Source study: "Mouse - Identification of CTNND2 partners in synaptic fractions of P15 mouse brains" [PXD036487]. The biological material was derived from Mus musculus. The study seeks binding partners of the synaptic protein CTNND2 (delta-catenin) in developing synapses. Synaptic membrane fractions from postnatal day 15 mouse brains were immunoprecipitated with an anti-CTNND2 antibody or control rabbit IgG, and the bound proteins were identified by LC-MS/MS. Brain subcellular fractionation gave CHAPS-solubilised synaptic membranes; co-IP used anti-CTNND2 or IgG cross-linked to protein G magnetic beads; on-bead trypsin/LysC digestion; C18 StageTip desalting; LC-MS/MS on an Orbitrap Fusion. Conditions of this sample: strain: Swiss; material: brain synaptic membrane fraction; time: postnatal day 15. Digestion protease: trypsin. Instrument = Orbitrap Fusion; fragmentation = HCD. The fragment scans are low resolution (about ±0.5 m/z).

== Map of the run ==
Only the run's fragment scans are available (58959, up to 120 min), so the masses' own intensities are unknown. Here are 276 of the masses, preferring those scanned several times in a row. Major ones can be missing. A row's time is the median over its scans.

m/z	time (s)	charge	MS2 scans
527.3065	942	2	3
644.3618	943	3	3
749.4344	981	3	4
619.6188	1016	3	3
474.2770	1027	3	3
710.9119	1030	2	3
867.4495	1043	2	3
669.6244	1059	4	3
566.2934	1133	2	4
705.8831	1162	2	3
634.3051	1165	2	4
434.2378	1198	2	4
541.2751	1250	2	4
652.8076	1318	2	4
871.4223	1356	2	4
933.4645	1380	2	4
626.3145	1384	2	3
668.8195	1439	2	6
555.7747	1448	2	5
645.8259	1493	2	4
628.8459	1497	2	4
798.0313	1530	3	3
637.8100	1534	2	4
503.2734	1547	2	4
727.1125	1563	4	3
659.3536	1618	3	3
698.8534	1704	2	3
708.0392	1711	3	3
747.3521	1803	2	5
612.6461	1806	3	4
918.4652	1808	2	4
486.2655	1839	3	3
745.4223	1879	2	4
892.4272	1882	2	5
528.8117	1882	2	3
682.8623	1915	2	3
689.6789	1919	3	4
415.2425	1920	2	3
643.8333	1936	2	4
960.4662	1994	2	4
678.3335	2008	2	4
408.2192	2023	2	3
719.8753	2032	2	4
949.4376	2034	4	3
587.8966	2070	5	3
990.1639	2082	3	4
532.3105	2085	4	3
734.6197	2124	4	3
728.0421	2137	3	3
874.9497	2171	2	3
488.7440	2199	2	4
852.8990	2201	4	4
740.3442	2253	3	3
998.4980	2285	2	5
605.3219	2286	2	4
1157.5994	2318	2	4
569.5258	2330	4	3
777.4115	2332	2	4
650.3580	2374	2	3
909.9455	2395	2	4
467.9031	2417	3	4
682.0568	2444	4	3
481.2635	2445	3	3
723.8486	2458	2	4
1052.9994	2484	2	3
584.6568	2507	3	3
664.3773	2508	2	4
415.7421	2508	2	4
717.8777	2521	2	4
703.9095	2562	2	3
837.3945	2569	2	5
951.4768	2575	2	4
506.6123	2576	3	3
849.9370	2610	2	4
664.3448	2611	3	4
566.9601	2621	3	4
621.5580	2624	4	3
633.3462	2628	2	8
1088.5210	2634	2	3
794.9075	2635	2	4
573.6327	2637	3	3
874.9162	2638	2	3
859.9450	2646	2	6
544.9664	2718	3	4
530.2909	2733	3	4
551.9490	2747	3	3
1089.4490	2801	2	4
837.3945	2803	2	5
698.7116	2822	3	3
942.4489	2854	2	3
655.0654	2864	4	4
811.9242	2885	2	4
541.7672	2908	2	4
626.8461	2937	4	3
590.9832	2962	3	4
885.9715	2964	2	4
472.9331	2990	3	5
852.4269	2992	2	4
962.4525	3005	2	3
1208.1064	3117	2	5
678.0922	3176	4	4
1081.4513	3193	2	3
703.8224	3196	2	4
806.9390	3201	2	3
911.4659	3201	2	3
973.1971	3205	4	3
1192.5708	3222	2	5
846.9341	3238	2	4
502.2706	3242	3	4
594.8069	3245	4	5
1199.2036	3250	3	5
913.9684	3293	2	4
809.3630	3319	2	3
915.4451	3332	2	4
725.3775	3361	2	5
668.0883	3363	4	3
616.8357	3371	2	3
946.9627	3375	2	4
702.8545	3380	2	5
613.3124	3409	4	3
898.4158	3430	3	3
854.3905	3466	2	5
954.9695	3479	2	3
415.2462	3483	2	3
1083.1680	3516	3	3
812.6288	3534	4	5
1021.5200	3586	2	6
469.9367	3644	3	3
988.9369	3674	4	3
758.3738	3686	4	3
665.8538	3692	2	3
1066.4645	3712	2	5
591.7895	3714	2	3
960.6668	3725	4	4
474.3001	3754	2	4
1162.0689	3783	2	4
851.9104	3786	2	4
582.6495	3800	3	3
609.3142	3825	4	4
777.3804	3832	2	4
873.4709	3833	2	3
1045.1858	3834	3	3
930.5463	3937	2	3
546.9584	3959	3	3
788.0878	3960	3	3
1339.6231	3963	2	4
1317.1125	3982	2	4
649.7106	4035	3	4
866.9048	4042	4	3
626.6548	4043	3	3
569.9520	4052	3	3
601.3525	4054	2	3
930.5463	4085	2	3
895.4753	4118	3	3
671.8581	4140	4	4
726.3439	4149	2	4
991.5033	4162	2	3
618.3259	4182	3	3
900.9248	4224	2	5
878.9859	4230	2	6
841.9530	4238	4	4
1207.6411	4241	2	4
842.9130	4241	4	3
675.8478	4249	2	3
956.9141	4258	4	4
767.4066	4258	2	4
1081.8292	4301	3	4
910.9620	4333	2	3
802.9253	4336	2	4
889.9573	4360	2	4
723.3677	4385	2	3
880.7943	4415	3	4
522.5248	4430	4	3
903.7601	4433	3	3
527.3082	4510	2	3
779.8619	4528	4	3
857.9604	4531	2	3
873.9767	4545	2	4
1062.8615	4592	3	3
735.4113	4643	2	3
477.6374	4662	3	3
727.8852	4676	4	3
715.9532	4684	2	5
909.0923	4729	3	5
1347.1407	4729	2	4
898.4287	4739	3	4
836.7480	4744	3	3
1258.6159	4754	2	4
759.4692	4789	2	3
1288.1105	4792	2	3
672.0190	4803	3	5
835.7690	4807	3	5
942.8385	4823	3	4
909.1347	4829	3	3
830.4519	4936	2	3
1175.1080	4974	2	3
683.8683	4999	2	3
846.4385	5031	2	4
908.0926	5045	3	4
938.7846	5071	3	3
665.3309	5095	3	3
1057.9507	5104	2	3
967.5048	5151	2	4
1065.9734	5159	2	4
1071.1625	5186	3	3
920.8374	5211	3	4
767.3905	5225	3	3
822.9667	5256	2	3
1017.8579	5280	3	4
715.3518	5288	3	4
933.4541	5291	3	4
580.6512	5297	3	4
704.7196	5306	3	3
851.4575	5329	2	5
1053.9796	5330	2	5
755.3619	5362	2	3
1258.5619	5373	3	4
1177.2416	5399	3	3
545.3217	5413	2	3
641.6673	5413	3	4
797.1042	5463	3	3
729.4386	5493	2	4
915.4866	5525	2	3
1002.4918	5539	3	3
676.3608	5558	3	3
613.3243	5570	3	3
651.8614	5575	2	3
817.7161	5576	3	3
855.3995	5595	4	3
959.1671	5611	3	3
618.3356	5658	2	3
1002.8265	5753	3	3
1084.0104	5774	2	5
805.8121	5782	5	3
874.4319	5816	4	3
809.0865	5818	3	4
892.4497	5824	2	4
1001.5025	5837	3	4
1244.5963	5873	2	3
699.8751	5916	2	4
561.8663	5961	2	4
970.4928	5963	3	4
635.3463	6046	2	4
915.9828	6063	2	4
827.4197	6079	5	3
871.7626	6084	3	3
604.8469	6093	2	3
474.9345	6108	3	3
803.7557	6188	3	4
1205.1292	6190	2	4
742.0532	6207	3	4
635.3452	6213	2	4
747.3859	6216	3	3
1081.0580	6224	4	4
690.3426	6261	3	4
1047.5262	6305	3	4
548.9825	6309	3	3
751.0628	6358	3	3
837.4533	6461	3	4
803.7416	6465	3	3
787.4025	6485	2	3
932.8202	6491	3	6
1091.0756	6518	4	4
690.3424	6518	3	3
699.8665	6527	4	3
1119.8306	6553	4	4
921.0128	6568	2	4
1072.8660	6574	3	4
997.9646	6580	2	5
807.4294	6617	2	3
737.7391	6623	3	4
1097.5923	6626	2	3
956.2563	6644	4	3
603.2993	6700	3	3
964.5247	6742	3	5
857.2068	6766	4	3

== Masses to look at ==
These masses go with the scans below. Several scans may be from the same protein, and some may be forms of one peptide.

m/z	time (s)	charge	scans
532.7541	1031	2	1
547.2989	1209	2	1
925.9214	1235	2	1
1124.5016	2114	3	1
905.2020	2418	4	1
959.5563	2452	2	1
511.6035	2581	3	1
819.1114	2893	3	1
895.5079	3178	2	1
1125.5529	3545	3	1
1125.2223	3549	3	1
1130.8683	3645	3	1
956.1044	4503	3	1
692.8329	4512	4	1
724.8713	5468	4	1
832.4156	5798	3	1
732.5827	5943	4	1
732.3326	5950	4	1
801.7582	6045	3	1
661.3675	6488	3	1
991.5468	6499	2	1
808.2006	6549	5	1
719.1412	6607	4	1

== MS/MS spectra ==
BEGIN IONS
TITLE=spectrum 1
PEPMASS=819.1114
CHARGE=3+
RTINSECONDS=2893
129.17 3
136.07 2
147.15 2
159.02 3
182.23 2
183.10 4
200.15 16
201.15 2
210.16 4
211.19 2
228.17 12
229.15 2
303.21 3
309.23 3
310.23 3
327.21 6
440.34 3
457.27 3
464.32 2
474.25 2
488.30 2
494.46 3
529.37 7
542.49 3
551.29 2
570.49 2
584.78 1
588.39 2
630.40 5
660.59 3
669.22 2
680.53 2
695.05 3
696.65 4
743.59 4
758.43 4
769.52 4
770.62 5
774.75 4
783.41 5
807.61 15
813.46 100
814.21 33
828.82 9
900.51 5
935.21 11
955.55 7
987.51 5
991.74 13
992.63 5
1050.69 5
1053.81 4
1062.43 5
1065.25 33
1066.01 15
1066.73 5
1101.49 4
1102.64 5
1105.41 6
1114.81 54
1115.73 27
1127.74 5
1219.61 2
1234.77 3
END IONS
Sequence: QVVFLQRPVTWNSAAQTPERK
Confidence: 0.99
Could also be: none in contention
Marked peaks: 147.15 = y1, 303.21 = y2, 529.37 = y4, 630.40 = y5, 758.43 = y6, 900.51 = y8, 987.51 = y9, 1101.49 = y10, 551.29 = y10^2+, 695.05 = y12^2+, 935.21 = y16^2+, 991.74 = y17^2+, 1065.25 = y18^2+, 1114.81 = y19^2+, 228.17 = b2, 327.21 = b3, 474.25 = b4, 814.21 = b14^2+, 129.17 = y1-18, 210.16 = b2-18, 309.23 = b3-18, 310.23 = b3-17, 457.27 = b4-17, 1050.69 = b9-17, 200.15 = a2, 813.46 = p-18^3+, 159.02 = immonium W

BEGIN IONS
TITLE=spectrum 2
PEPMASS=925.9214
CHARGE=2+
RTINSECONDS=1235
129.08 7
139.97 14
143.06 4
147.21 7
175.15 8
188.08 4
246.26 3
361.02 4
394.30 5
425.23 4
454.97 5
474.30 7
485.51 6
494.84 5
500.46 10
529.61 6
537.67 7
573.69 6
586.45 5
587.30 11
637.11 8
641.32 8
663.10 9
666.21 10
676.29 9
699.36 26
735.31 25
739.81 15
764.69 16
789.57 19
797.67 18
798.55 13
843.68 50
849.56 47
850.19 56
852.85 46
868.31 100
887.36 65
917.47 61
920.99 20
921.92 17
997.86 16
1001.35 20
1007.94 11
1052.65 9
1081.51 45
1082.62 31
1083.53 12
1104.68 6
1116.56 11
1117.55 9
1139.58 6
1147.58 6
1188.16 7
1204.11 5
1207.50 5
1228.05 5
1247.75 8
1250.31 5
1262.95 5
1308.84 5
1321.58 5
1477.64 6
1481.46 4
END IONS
Sequence: no peptide assigned

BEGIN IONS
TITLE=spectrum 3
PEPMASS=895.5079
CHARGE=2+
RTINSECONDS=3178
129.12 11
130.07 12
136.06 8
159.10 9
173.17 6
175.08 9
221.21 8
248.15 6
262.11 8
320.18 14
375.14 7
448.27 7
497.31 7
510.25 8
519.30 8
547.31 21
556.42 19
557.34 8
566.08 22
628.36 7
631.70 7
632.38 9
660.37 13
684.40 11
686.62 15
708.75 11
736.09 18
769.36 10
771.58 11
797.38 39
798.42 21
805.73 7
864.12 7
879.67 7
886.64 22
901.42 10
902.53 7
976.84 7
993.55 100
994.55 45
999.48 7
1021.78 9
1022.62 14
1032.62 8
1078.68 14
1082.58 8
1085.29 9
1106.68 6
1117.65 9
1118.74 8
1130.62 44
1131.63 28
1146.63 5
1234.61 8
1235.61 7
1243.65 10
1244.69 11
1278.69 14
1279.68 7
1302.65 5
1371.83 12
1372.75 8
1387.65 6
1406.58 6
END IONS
Sequence: GYVVGAIHPVIQPVGQR
Confidence: 0.99
Could also be: none in contention
Marked peaks: 175.08 = y1, 556.42 = y5, 684.40 = y6, 993.55 = y9, 1130.62 = y10, 566.08 = y10^2+, 1243.65 = y11, 1371.83 = y13, 686.62 = y13^2+, 736.09 = y14^2+, 221.21 = b2, 320.18 = b3, 547.31 = b6, 660.37 = b7, 1106.68 = b11, 1234.61 = b12, 448.27 = a5, 519.30 = a6, 632.38 = a7, 1078.68 = a11, 797.38 = y7 or b8, 886.64 = p-18^2+, 136.06 = immonium Y, 557.34 = y5 iso1, 994.55 = y9 iso1, 1131.63 = y10 iso1, 1235.61 = b12 iso1, 1372.75 = y13 iso1

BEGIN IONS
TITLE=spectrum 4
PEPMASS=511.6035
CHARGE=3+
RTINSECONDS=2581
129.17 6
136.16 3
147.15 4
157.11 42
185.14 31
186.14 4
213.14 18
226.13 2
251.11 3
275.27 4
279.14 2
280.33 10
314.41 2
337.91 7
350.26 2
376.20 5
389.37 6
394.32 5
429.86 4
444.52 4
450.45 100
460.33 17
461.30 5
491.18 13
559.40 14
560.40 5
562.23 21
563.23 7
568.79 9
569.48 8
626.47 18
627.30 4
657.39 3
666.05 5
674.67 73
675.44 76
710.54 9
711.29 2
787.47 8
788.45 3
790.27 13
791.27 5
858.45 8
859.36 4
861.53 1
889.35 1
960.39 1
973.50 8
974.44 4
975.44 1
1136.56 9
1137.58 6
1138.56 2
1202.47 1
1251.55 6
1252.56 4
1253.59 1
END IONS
Sequence: LQMTEAALALSEQK
Confidence: 0.90
Could also be: none in contention
Marked peaks: 147.15 = y1, 275.27 = y2, 491.18 = y4, 675.44 = y6, 710.54 = y13^2+, 858.45 = b8, 429.86 = b8^2+, 129.17 = y1-18, 859.36 = b8 iso1

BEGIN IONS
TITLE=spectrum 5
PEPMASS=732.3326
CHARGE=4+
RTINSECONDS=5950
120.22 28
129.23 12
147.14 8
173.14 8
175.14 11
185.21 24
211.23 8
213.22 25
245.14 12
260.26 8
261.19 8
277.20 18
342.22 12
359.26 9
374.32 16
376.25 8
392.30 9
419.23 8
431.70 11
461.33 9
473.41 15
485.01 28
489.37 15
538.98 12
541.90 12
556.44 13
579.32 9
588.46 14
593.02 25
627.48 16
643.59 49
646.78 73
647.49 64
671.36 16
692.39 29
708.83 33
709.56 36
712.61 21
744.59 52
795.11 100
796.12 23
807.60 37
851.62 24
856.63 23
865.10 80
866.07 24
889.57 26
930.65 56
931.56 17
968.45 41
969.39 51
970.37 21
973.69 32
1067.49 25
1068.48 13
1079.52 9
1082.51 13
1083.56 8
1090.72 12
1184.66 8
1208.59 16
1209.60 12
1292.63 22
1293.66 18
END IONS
Sequence: DGKDYIFEVMDCSMPLIGEHQVEDR
Confidence: 0.99
Could also be: none in contention
Marked peaks: 175.14 = y1, 419.23 = y3, 392.30 = y6^2+, 969.39 = y8, 1082.51 = y9, 541.90 = y9^2+, 1292.63 = y11, 646.78 = y11^2+, 712.61 = y12^2+, 807.60 = y14^2+, 865.10 = y15^2+, 930.65 = y16^2+, 173.14 = b2, 579.32 = b5, 692.39 = b6, 968.45 = b8, 1067.49 = b9, 708.83 = b12^2+, 120.22 = immonium F, 970.37 = y8 iso1, 1068.48 = b9 iso1, 1083.56 = y9 iso1, 1293.66 = y11 iso1

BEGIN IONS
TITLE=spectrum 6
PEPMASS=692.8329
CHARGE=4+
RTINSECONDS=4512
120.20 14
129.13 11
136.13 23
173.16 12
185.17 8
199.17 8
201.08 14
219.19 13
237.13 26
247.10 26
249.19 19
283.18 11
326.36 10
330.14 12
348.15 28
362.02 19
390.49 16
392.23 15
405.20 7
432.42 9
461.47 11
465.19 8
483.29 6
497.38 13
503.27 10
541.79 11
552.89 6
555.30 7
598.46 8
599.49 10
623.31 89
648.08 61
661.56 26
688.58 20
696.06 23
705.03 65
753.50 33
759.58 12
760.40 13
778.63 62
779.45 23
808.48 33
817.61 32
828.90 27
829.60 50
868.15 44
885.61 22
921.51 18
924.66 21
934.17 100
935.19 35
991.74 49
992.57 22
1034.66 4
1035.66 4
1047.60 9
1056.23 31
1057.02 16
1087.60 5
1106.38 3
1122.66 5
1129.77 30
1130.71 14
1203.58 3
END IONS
Sequence: MDTYFEDPLTFNPDRFGPGAPKPR
Confidence: 0.99
Could also be: none in contention
Marked peaks: 497.38 = y4, 249.19 = y4^2+, 362.02 = y7^2+, 390.49 = y8^2+, 541.79 = y10^2+, 599.49 = y11^2+, 648.08 = y12^2+, 432.42 = y12^3+, 705.03 = y13^2+, 778.63 = y14^2+, 828.90 = y15^2+, 885.61 = y16^2+, 934.17 = y17^2+, 623.31 = y17^3+, 991.74 = y18^2+, 661.56 = y18^3+, 1056.23 = y19^2+, 1129.77 = y20^2+, 753.50 = y20^3+, 247.10 = b2, 348.15 = b3, 696.06 = y13-18^2+, 330.14 = b3-18, 219.19 = a2, 483.29 = a4, 688.58 = p-18^4+, 120.20 = immonium F, 136.13 = immonium Y

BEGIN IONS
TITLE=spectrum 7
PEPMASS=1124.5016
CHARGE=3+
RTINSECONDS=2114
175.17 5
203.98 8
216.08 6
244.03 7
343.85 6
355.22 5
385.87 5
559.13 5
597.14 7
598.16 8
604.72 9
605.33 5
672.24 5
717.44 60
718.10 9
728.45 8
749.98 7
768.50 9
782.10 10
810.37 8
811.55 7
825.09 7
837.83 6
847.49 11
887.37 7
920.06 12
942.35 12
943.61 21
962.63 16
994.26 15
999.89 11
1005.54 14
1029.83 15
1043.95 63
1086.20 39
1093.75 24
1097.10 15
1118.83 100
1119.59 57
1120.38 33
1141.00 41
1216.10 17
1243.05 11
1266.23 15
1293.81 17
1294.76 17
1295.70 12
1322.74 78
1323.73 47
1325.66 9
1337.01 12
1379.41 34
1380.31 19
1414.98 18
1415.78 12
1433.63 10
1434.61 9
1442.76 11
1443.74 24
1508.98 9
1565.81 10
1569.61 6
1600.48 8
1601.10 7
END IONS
Sequence: GWNEGALGGHLSESGVEEEPQHESGQHQTER
Confidence: 0.90
Could also be: none in contention
Marked peaks: 175.17 = y1, 942.35 = y8, 604.72 = y10^2+, 1433.63 = y12, 717.44 = y12^2+, 782.10 = y13^2+, 1097.10 = y19^2+, 1322.74 = y24^2+, 1379.41 = y25^2+, 920.06 = y25^3+, 1414.98 = y26^2+, 943.61 = y26^3+, 962.63 = y27^3+, 1005.54 = y28^3+, 1043.95 = y29^3+, 244.03 = b2, 728.45 = b7, 597.14 = b6-18, 598.16 = b6-17, 216.08 = a2, 1118.83 = p-18^3+, 1434.61 = y12 iso1

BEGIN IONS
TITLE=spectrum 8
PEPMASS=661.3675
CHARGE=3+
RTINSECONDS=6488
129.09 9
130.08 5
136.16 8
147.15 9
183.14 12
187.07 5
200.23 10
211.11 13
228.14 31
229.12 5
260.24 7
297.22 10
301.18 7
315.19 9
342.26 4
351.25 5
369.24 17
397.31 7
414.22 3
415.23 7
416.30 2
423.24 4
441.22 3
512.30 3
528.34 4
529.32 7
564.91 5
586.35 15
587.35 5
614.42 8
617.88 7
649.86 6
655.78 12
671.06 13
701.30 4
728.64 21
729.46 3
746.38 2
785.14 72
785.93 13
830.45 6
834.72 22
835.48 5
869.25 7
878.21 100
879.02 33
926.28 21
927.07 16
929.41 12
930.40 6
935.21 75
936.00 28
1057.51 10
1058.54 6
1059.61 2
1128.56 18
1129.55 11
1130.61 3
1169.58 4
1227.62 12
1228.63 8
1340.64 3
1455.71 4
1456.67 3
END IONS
Sequence: INSVLDIVAKVEDYYLK
Confidence: 0.99
Could also be: none in contention
Marked peaks: 147.15 = y1, 260.24 = y2, 423.24 = y3, 586.35 = y4, 701.30 = y5, 351.25 = y5^2+, 830.45 = y6, 929.41 = y7, 1057.51 = y8, 529.32 = y8^2+, 1128.56 = y9, 564.91 = y9^2+, 1227.62 = y10, 614.42 = y10^2+, 1340.64 = y11, 671.06 = y11^2+, 1455.71 = y12, 728.64 = y12^2+, 785.14 = y13^2+, 834.72 = y14^2+, 878.21 = y15^2+, 935.21 = y16^2+, 228.14 = b2, 315.19 = b3, 414.22 = b4, 129.09 = y1-18, 211.11 = b2-17, 297.22 = b3-18, 200.23 = a2, 136.16 = immonium Y, 587.35 = y4 iso1, 930.40 = y7 iso1, 1058.54 = y8 iso1, 1129.55 = y9 iso1, 1228.63 = y10 iso1, 1456.67 = y12 iso1

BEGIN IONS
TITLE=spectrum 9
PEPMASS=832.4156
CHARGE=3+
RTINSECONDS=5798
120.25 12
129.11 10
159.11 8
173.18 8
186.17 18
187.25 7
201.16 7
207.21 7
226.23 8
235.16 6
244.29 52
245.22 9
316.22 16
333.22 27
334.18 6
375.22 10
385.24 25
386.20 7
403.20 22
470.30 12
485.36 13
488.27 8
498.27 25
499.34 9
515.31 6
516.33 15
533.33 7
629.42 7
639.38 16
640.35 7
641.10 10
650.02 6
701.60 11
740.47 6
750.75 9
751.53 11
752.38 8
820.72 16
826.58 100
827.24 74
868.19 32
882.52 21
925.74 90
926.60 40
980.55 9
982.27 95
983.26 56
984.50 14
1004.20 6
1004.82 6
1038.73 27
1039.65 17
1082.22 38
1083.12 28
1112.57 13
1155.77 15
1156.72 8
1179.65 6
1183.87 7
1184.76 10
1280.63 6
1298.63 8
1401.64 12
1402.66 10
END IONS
Sequence: QGFSLIDSFVCWETPKGDQLPK
Confidence: 0.99
Could also be: none in contention
Marked peaks: 244.29 = y2, 485.36 = y4, 882.52 = y8, 1112.57 = y10, 1298.63 = y11, 650.02 = y11^2+, 1401.64 = y12, 701.60 = y12^2+, 750.75 = y13^2+, 868.19 = y15^2+, 925.74 = y16^2+, 982.27 = y17^2+, 1038.73 = y18^2+, 1082.22 = y19^2+, 1155.77 = y20^2+, 186.17 = b2, 333.22 = b3, 533.33 = b5, 498.27 = b9^2+, 129.11 = y1-18, 226.23 = y2-18, 639.38 = y6-18, 1280.63 = y11-18, 641.10 = y11-18^2+, 316.22 = b3-17, 403.20 = b4-17, 515.31 = b5-18, 516.33 = b5-17, 629.42 = b6-17, 1179.65 = b11-18, 826.58 = p-18^3+, 120.25 = immonium F, 159.11 = immonium W, 1402.66 = y12 iso1

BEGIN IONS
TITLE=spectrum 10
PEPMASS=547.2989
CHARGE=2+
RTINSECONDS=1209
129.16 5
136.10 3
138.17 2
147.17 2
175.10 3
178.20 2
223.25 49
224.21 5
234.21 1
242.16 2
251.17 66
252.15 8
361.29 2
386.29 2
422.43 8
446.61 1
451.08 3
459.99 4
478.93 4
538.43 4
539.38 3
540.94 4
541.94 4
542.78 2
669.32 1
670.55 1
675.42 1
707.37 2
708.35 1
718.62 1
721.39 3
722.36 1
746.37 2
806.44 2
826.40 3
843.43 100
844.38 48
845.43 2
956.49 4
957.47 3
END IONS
Sequence: HLPASHLYR
Confidence: 0.99
Could also be: none in contention
Marked peaks: 175.10 = y1, 843.43 = y7, 422.43 = y7^2+, 956.49 = y8, 478.93 = y8^2+, 251.17 = b2, 826.40 = y7-17, 223.25 = a2, 538.43 = p-18^2+, 136.10 = immonium Y, 844.38 = y7 iso1, 957.47 = y8 iso1

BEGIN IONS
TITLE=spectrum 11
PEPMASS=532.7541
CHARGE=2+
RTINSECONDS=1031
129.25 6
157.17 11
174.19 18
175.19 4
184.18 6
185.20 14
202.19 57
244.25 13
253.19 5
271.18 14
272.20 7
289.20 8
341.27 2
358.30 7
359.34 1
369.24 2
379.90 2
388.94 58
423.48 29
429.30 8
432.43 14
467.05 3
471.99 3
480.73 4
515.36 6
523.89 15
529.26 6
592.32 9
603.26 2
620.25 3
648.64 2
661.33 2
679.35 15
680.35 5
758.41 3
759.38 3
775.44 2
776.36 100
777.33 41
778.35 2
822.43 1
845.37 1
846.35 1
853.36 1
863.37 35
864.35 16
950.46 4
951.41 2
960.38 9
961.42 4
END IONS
Sequence: NSSPSYANPK
Confidence: 0.99
Could also be: none in contention
Marked peaks: 244.25 = y2, 358.30 = y3, 429.30 = y4, 592.32 = y5, 679.35 = y6, 776.36 = y7, 388.94 = y7^2+, 863.37 = y8, 432.43 = y8^2+, 950.46 = y9, 202.19 = b2, 289.20 = b3, 129.25 = y1-18, 341.27 = y3-17, 661.33 = y6-18, 758.41 = y7-18, 759.38 = y7-17, 379.90 = y7-18^2+, 423.48 = y8-18^2+, 184.18 = b2-18, 185.20 = b2-17, 271.18 = b3-18, 369.24 = b4-17, 174.19 = a2, 523.89 = p-18^2+, 359.34 = y3 iso1, 680.35 = y6 iso1, 777.33 = y7 iso1, 864.35 = y8 iso1, 951.41 = y9 iso1

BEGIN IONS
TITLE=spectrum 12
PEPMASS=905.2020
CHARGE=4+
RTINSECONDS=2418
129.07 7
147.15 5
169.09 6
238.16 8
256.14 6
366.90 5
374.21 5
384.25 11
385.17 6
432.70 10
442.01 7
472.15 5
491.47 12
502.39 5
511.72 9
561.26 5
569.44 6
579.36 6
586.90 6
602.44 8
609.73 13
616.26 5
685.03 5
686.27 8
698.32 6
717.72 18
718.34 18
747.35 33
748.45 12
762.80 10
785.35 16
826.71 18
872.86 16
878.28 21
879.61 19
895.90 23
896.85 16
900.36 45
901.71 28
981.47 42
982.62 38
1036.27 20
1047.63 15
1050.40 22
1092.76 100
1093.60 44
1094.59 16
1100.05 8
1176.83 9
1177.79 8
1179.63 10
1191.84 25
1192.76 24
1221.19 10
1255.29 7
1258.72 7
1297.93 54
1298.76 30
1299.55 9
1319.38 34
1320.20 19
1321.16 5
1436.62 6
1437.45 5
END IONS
Sequence: RASAGPSASPVPSAPSSPRPAAALPASESTDPASGSSNK
Confidence: 0.90
Could also be: none in contention
Marked peaks: 147.15 = y1, 579.36 = y6, 747.35 = y8, 374.21 = y8^2+, 1050.40 = y11, 1179.63 = y12, 717.72 = y15^2+, 1191.84 = y25^2+, 1319.38 = y28^2+, 698.32 = b8, 785.35 = b9, 442.01 = b10^2+, 981.47 = b11, 491.47 = b11^2+, 1036.27 = b23^2+, 1092.76 = b24^2+, 1176.83 = b26^2+, 561.26 = y6-18, 748.45 = y8 iso1

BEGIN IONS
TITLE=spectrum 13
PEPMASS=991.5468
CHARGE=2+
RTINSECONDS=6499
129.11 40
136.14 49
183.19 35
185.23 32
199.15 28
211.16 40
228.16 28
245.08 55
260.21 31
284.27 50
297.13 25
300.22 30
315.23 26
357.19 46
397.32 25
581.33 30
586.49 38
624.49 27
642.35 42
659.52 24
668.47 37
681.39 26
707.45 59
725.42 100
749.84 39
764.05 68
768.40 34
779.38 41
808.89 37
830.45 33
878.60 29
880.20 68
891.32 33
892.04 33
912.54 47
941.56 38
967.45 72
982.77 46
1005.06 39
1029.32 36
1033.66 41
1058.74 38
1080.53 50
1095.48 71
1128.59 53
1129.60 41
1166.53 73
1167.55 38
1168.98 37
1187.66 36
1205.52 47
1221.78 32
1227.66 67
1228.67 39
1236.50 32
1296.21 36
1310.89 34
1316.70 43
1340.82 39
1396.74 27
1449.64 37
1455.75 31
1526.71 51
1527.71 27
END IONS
The same neutral mass as scan 8, in a different charge state and at about the same time. Shared peaks include scan 8's b3, y2, y4, y6, y9, y10, y11 and y12.
Sequence: INSVLDIVAKVEDYYLK
Confidence: 0.99
Could also be: none in contention
Marked peaks: 260.21 = y2, 586.49 = y4, 830.45 = y6, 1128.59 = y9, 1227.66 = y10, 1340.82 = y11, 1455.75 = y12, 228.16 = b2, 315.23 = b3, 642.35 = b6, 1396.74 = b13, 129.11 = y1-18, 211.16 = b2-17, 297.13 = b3-18, 397.32 = b4-17, 624.49 = b6-18, 982.77 = p-18^2+, 136.14 = immonium Y, 1129.60 = y9 iso1, 1228.67 = y10 iso1

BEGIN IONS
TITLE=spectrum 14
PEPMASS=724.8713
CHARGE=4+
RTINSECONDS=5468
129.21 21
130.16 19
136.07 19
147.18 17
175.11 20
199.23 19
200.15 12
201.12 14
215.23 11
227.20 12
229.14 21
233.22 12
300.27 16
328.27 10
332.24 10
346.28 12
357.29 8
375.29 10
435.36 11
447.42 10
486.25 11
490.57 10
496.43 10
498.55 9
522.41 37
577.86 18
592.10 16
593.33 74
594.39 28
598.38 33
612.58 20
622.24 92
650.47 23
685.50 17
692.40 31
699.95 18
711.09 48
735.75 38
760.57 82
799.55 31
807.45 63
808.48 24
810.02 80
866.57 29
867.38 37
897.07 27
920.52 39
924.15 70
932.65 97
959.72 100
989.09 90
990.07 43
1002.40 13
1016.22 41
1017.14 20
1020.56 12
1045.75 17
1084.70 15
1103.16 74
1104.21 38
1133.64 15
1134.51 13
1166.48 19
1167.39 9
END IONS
Sequence: SSTETDSHRLGQHIENALLDVASLFR
Confidence: 0.90
Could also be: none in contention
Marked peaks: 435.36 = y3, 522.41 = y4, 593.33 = y5, 692.40 = y6, 807.45 = y7, 920.52 = y8, 799.55 = y14^2+, 650.47 = b12^2+, 897.07 = b16^2+, 598.38 = b16^3+, 932.65 = b17^2+, 622.24 = b17^3+, 989.09 = b18^2+, 1045.75 = b19^2+, 1103.16 = b20^2+, 735.75 = b20^3+, 175.11 = y1 or b2, 594.39 = y5 iso1, 808.48 = y7 iso1

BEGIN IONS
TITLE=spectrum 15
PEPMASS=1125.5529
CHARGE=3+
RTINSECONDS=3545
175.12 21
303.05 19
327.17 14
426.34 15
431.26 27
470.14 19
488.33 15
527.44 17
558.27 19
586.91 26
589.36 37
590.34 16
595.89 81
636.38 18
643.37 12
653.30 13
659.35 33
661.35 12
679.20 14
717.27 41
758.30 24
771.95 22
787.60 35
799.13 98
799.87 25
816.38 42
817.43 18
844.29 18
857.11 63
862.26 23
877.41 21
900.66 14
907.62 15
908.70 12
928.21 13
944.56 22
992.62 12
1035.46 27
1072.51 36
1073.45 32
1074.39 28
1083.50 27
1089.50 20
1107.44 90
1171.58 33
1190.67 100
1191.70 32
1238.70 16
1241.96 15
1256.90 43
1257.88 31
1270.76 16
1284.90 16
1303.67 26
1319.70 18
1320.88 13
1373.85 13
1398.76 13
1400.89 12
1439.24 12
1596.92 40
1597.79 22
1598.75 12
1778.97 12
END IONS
Sequence: ASETVSEASPSSTASQTGVPTQVVQQVQGTQQR selected as M+1
Confidence: 0.65
Could also be: ASETVSEASPSSTASQ[Deamidated]TGVPTQVVQQVQGTQQR (confidence 0.15)
Marked peaks under the best match: 175.12 = y1, 303.05 = y2, 431.26 = y3, 589.36 = y5, 717.27 = y6, 816.38 = y7, 944.56 = y8, 1072.51 = y9, 1171.58 = y10, 1398.76 = y12, 1596.92 = y14, 799.13 = y14^2+, 877.41 = y16^2+, 1035.46 = y19^2+, 1256.90 = y24^2+, 488.33 = b5, 862.26 = b9, 653.30 = b14^2+, 470.14 = b5-18, 844.29 = b9-18, 1270.76 = y11 or b26-18^2+, 590.34 = y5 iso1, 817.43 = y7 iso1, 1597.79 = y14 iso1

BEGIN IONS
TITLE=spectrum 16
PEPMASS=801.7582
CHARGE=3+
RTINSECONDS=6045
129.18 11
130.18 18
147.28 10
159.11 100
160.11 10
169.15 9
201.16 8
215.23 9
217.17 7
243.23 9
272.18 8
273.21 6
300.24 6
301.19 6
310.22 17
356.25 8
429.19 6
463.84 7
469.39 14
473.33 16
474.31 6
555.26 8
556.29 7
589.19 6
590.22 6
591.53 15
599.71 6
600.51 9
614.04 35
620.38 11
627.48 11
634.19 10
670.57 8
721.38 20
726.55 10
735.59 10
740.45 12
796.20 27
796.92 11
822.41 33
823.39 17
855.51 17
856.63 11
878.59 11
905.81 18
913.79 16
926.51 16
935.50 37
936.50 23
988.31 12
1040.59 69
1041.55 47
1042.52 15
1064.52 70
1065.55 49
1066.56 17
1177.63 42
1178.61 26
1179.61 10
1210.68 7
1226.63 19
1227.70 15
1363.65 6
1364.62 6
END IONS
Sequence: KGAVISALDANWLELTTFYYK
Confidence: 0.99
Could also be: none in contention
Marked peaks: 310.22 = y2, 473.33 = y3, 620.38 = y4, 721.38 = y5, 822.41 = y6, 935.50 = y7, 1064.52 = y8, 1177.63 = y9, 589.19 = y9^2+, 1363.65 = y10, 356.25 = b4, 469.39 = b5, 627.48 = b7, 740.45 = b8, 855.51 = b9, 926.51 = b10, 463.84 = b10^2+, 1040.59 = b11, 1226.63 = b12, 614.04 = b12^2+, 670.57 = b13^2+, 130.18 = y1-17, 169.15 = b2-17, 129.18 = b3^2+ or y1-18, 159.11 = immonium W, 474.31 = y3 iso1, 823.39 = y6 iso1, 856.63 = b9 iso1, 936.50 = y7 iso1, 1041.55 = b11 iso1, 1065.55 = y8 iso1, 1178.61 = y9 iso1, 1227.70 = b12 iso1, 1364.62 = y10 iso1

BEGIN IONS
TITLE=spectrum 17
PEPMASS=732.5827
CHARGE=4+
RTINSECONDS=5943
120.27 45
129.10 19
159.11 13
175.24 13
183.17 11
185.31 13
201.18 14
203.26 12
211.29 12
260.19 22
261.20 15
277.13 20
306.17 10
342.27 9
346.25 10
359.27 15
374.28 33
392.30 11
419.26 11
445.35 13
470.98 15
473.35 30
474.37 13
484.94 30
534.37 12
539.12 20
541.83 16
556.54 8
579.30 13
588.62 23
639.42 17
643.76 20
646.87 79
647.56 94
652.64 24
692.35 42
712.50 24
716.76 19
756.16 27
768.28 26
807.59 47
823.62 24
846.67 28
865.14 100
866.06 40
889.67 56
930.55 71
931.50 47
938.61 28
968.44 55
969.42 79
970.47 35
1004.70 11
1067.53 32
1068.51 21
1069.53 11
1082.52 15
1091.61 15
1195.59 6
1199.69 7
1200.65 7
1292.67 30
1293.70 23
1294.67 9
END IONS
Sequence: DGKDYIFEVMDCSMPLIGEHQVEDR selected as M+1
Confidence: 0.99
Could also be: none in contention
Marked peaks: 175.24 = y1, 419.26 = y3, 392.30 = y6^2+, 969.42 = y8, 1082.52 = y9, 541.83 = y9^2+, 1195.59 = y10, 1292.67 = y11, 646.87 = y11^2+, 712.50 = y12^2+, 756.16 = y13^2+, 807.59 = y14^2+, 865.14 = y15^2+, 930.55 = y16^2+, 579.30 = b5, 692.35 = b6, 968.44 = b8, 484.94 = b8^2+, 1067.53 = b9, 534.37 = b9^2+, 120.27 = immonium F, 970.47 = y8 iso1, 1068.51 = b9 iso1, 1293.70 = y11 iso1

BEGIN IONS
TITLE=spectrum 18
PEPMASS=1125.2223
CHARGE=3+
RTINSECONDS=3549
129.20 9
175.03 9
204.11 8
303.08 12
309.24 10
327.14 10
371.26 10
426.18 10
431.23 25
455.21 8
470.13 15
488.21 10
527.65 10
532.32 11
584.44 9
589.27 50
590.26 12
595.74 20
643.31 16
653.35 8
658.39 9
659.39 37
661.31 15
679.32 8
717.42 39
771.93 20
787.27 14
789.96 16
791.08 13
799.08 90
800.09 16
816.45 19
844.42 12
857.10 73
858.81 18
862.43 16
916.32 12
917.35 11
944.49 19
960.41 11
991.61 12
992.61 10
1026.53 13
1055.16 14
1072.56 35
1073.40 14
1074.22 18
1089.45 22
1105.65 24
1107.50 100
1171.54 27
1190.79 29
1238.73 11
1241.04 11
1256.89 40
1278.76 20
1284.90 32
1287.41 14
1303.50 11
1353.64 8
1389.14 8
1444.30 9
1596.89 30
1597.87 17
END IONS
Sequence: ASETVSEASPSSTASQTGVPTQVVQQVQGTQQR
Confidence: 0.90
Could also be: none in contention
Marked peaks: 175.03 = y1, 303.08 = y2, 431.23 = y3, 532.32 = y4, 589.27 = y5, 717.42 = y6, 816.45 = y7, 944.49 = y8, 1072.56 = y9, 1171.54 = y10, 1596.89 = y14, 799.08 = y14^2+, 991.61 = y18^2+, 1256.89 = y24^2+, 488.21 = b5, 862.43 = b9, 470.13 = b5-18, 844.42 = b9-18, 590.26 = y5 iso1, 1073.40 = y9 iso1, 1597.87 = y14 iso1

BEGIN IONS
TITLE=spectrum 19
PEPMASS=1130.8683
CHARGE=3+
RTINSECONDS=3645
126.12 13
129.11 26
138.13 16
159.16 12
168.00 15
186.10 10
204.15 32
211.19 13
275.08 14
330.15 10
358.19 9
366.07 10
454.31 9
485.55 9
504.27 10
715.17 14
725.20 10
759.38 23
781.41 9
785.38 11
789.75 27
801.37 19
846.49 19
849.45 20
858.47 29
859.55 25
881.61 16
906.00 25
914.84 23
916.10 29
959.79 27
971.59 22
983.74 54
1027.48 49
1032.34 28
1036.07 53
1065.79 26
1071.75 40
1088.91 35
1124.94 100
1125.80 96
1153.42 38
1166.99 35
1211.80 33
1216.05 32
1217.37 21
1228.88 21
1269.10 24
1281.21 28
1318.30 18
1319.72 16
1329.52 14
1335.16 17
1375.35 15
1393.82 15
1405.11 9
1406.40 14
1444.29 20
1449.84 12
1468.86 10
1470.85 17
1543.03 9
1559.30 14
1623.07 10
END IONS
Sequence: EMNEFIHREQNSLSLLEASEADGDAVNDKK selected as M+1
Confidence: 0.90
Could also be: none in contention
Marked peaks: 275.08 = y2, 138.13 = y2^2+, 846.49 = y8, 1032.34 = y10, 1319.72 = y13, 781.41 = y15^2+, 881.61 = y17^2+, 1166.99 = y22^2+, 858.47 = b14^2+, 914.84 = b15^2+, 971.59 = b16^2+, 1036.07 = b17^2+, 1071.75 = b18^2+, 129.11 = y1-18, 358.19 = b3-17, 504.27 = y4 or b4, 715.17 = b11^2+ or b18^3+, 1027.48 = b17-18^2+ or b17-17^2+, 1124.94 = p-18^3+

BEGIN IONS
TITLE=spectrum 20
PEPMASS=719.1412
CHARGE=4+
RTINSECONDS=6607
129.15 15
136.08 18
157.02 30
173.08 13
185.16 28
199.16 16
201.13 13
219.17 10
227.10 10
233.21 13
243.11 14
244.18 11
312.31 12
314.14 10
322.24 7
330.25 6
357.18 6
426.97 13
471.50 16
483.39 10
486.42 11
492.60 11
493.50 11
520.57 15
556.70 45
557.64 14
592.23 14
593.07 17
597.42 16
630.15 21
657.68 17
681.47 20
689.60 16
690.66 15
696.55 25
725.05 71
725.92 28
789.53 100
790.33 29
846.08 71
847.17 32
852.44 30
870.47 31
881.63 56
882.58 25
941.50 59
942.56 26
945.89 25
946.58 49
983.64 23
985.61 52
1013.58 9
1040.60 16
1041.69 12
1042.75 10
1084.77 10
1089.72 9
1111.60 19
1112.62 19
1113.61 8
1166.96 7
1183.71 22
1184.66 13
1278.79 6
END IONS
Sequence: LDRLVVSSLEALESCFAVGPIIEKER
Confidence: 0.99
Could also be: none in contention
Marked peaks: 941.50 = y8, 471.50 = y8^2+, 1040.60 = y9, 1111.60 = y10, 681.47 = y12^2+, 725.05 = y13^2+, 789.53 = y14^2+, 846.08 = y15^2+, 881.63 = y16^2+, 945.89 = y17^2+, 1089.72 = y20^2+, 597.42 = b5, 696.55 = b6, 870.47 = b8, 983.64 = b9, 1183.71 = b11, 592.23 = b11^2+, 157.02 = y1-18, 852.44 = b8-18, 1278.79 = b12-18, 201.13 = a2, 357.18 = a3, 556.70 = b10^2+ or y10^2+, 942.56 = y8 iso1, 1041.69 = y9 iso1, 1184.66 = b11 iso1

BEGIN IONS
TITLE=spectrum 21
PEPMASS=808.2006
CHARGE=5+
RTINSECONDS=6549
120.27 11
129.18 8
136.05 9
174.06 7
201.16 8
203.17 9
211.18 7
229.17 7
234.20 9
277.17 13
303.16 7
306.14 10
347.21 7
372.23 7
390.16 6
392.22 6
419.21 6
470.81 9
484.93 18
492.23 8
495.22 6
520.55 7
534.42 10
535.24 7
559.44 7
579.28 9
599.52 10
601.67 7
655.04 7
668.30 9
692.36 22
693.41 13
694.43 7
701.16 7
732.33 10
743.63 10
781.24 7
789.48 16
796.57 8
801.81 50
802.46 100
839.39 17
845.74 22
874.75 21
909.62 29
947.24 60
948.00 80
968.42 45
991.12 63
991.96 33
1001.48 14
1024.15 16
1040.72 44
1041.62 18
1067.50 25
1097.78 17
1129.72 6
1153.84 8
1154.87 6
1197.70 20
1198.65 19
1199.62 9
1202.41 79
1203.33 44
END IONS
Relative to scan 5, the neutral mass is about 1110.67 Da heavier. The peaks in common include scan 5's b5, b6, b8 and b9. Moved by the same mass, divided by the ion's charge: scan 5's y6^2+ to 948.00 (y16^2+ here), y11^2+ to 1202.41 (y21^2+ here).
Sequence: DGKDYIFEVMDCSMPLIGEHQVEDRQLITDLVISK
Confidence: 0.99
Could also be: none in contention
Marked peaks: 234.20 = y2, 347.21 = y3, 174.06 = y3^2+, 559.44 = y5, 1001.48 = y9, 1129.72 = y10, 948.00 = y16^2+, 1040.72 = y18^2+, 1202.41 = y21^2+, 801.81 = y21^3+, 845.74 = y22^3+, 874.75 = y23^3+, 947.24 = y25^3+, 991.12 = y26^3+, 1024.15 = y27^3+, 579.28 = b5, 692.36 = b6, 839.39 = b7, 968.42 = b8, 484.93 = b8^2+, 1067.50 = b9, 534.42 = b9^2+, 129.18 = y1-18, 136.05 = immonium Y, 693.41 = b6 iso1

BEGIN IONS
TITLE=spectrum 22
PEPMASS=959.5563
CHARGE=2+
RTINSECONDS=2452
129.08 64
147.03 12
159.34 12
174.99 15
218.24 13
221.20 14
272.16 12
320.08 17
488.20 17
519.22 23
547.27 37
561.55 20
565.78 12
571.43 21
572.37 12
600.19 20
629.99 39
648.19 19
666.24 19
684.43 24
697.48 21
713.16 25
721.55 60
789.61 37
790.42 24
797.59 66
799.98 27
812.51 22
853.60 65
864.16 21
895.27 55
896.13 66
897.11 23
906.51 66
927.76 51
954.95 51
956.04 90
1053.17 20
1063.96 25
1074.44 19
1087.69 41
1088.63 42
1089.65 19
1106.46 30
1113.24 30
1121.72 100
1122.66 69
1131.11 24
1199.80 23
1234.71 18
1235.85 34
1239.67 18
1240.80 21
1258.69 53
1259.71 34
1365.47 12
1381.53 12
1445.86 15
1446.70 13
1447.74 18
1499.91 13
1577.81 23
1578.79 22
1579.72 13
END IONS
Against scan 3, the neutral mass is about 128.10 Da heavier. Recurring here: that scan's b2, b3, b6, b11 and b12. Shifted by that mass, divided by the ion's charge: scan 3's y5 to 684.43 (y6 here), y6 to 812.51 (y7 here), y9 to 1121.72 (y10 here), y10 to 1258.69 (y11 here), y10^2+ to 629.99 (y11^2+ here).
Sequence: GYVVGAIHPVIQPVGQRK
Confidence: 0.99
Could also be: none in contention
Marked peaks: 147.03 = y1, 488.20 = y4, 684.43 = y6, 812.51 = y7, 1121.72 = y10, 561.55 = y10^2+, 1258.69 = y11, 629.99 = y11^2+, 1499.91 = y14, 221.20 = b2, 320.08 = b3, 547.27 = b6, 797.59 = b8, 1106.46 = b11, 1234.71 = b12, 129.08 = y1-18, 1088.63 = b11-18, 519.22 = a6, 666.24 = y6-18 or b13^2+, 1089.65 = b11-18 iso1, 1122.66 = y10 iso1, 1259.71 = y11 iso1

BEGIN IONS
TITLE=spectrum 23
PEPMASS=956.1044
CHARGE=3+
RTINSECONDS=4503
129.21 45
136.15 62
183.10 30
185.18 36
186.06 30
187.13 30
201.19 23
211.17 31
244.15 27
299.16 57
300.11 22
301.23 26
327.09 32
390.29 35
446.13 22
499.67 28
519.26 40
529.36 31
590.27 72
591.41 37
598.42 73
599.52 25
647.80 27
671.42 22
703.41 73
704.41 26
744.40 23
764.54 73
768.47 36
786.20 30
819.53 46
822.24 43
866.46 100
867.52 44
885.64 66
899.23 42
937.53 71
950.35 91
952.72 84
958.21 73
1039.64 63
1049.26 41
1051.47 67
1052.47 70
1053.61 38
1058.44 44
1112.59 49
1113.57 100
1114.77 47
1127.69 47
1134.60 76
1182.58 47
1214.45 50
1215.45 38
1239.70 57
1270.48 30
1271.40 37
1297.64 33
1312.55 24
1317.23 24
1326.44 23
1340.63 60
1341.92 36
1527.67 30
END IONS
Sequence: YYSDIGKMPAISDQDMNAYLAEQSR
Confidence: 0.99
Could also be: none in contention
Marked peaks: 390.29 = y3, 519.26 = y4, 590.27 = y5, 703.41 = y6, 866.46 = y7, 937.53 = y8, 1051.47 = y9, 1182.58 = y10, 1297.64 = y11, 1270.48 = y23^2+, 327.09 = b2, 529.36 = b4, 244.15 = y2-18, 299.16 = a2, 671.42 = a6, 950.35 = p-18^3+, 136.15 = immonium Y, 591.41 = y5 iso1, 704.41 = y6 iso1, 867.52 = y7 iso1

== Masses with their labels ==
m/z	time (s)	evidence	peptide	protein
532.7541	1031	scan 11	NSSPSYANPK	Rftn2
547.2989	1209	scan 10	HLPASHLYR	Rftn2
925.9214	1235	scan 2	unknown	-
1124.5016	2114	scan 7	GWNEGALGGHLSESGVEEEPQHESGQHQTER	Rftn2
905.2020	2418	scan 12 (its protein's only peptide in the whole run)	RASAGPSASPVPSAPSSPRPAAALPASESTDPASGSSNK	Tent4b (rests on one peptide)
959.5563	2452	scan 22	GYVVGAIHPVIQPVGQRK	Rftn2
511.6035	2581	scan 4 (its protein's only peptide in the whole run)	LQMTEAALALSEQK	Lrrc45 (rests on one peptide)
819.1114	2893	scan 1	QVVFLQRPVTWNSAAQTPERK	Rftn2
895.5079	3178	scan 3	GYVVGAIHPVIQPVGQR	Rftn2
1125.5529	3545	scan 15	ASETVSEASPSSTASQTGVPTQVVQQVQGTQQR selected as M+1 (modification uncertain)	Rfx1
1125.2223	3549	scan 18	ASETVSEASPSSTASQTGVPTQVVQQVQGTQQR	Rfx1
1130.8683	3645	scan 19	EMNEFIHREQNSLSLLEASEADGDAVNDKK selected as M+1	a variant or close relative of Pnisr
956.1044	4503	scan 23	YYSDIGKMPAISDQDMNAYLAEQSR	Plxna4
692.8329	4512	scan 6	MDTYFEDPLTFNPDRFGPGAPKPR	Cyp46a1
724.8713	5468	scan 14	SSTETDSHRLGQHIENALLDVASLFR	Cpt1c
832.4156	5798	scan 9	QGFSLIDSFVCWETPKGDQLPK	Rftn2
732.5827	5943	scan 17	DGKDYIFEVMDCSMPLIGEHQVEDR selected as M+1	Syn2
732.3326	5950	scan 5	DGKDYIFEVMDCSMPLIGEHQVEDR	Syn2
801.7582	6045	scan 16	KGAVISALDANWLELTTFYYK	Rftn2
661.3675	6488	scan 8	INSVLDIVAKVEDYYLK	Rftn2
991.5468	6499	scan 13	INSVLDIVAKVEDYYLK	Rftn2
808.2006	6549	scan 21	DGKDYIFEVMDCSMPLIGEHQVEDRQLITDLVISK	Syn2
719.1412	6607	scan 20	LDRLVVSSLEALESCFAVGPIIEKER	a variant or close relative of Ubr4

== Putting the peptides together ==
- Scans 1, 3, 7, 8, 9, 10, 11, 13, 16 and 22: 9 peptides of Raftlin-2 (Rftn2, Q8CHX7). These scans cover residues 56-99, 195-235, 272-314 and 392-412 of its 500 residues.
- Scans 5, 17 and 21: 2 peptides of Synapsin-2 (Syn2, Q64332). These scans cover residues 380-414 of its 586 residues.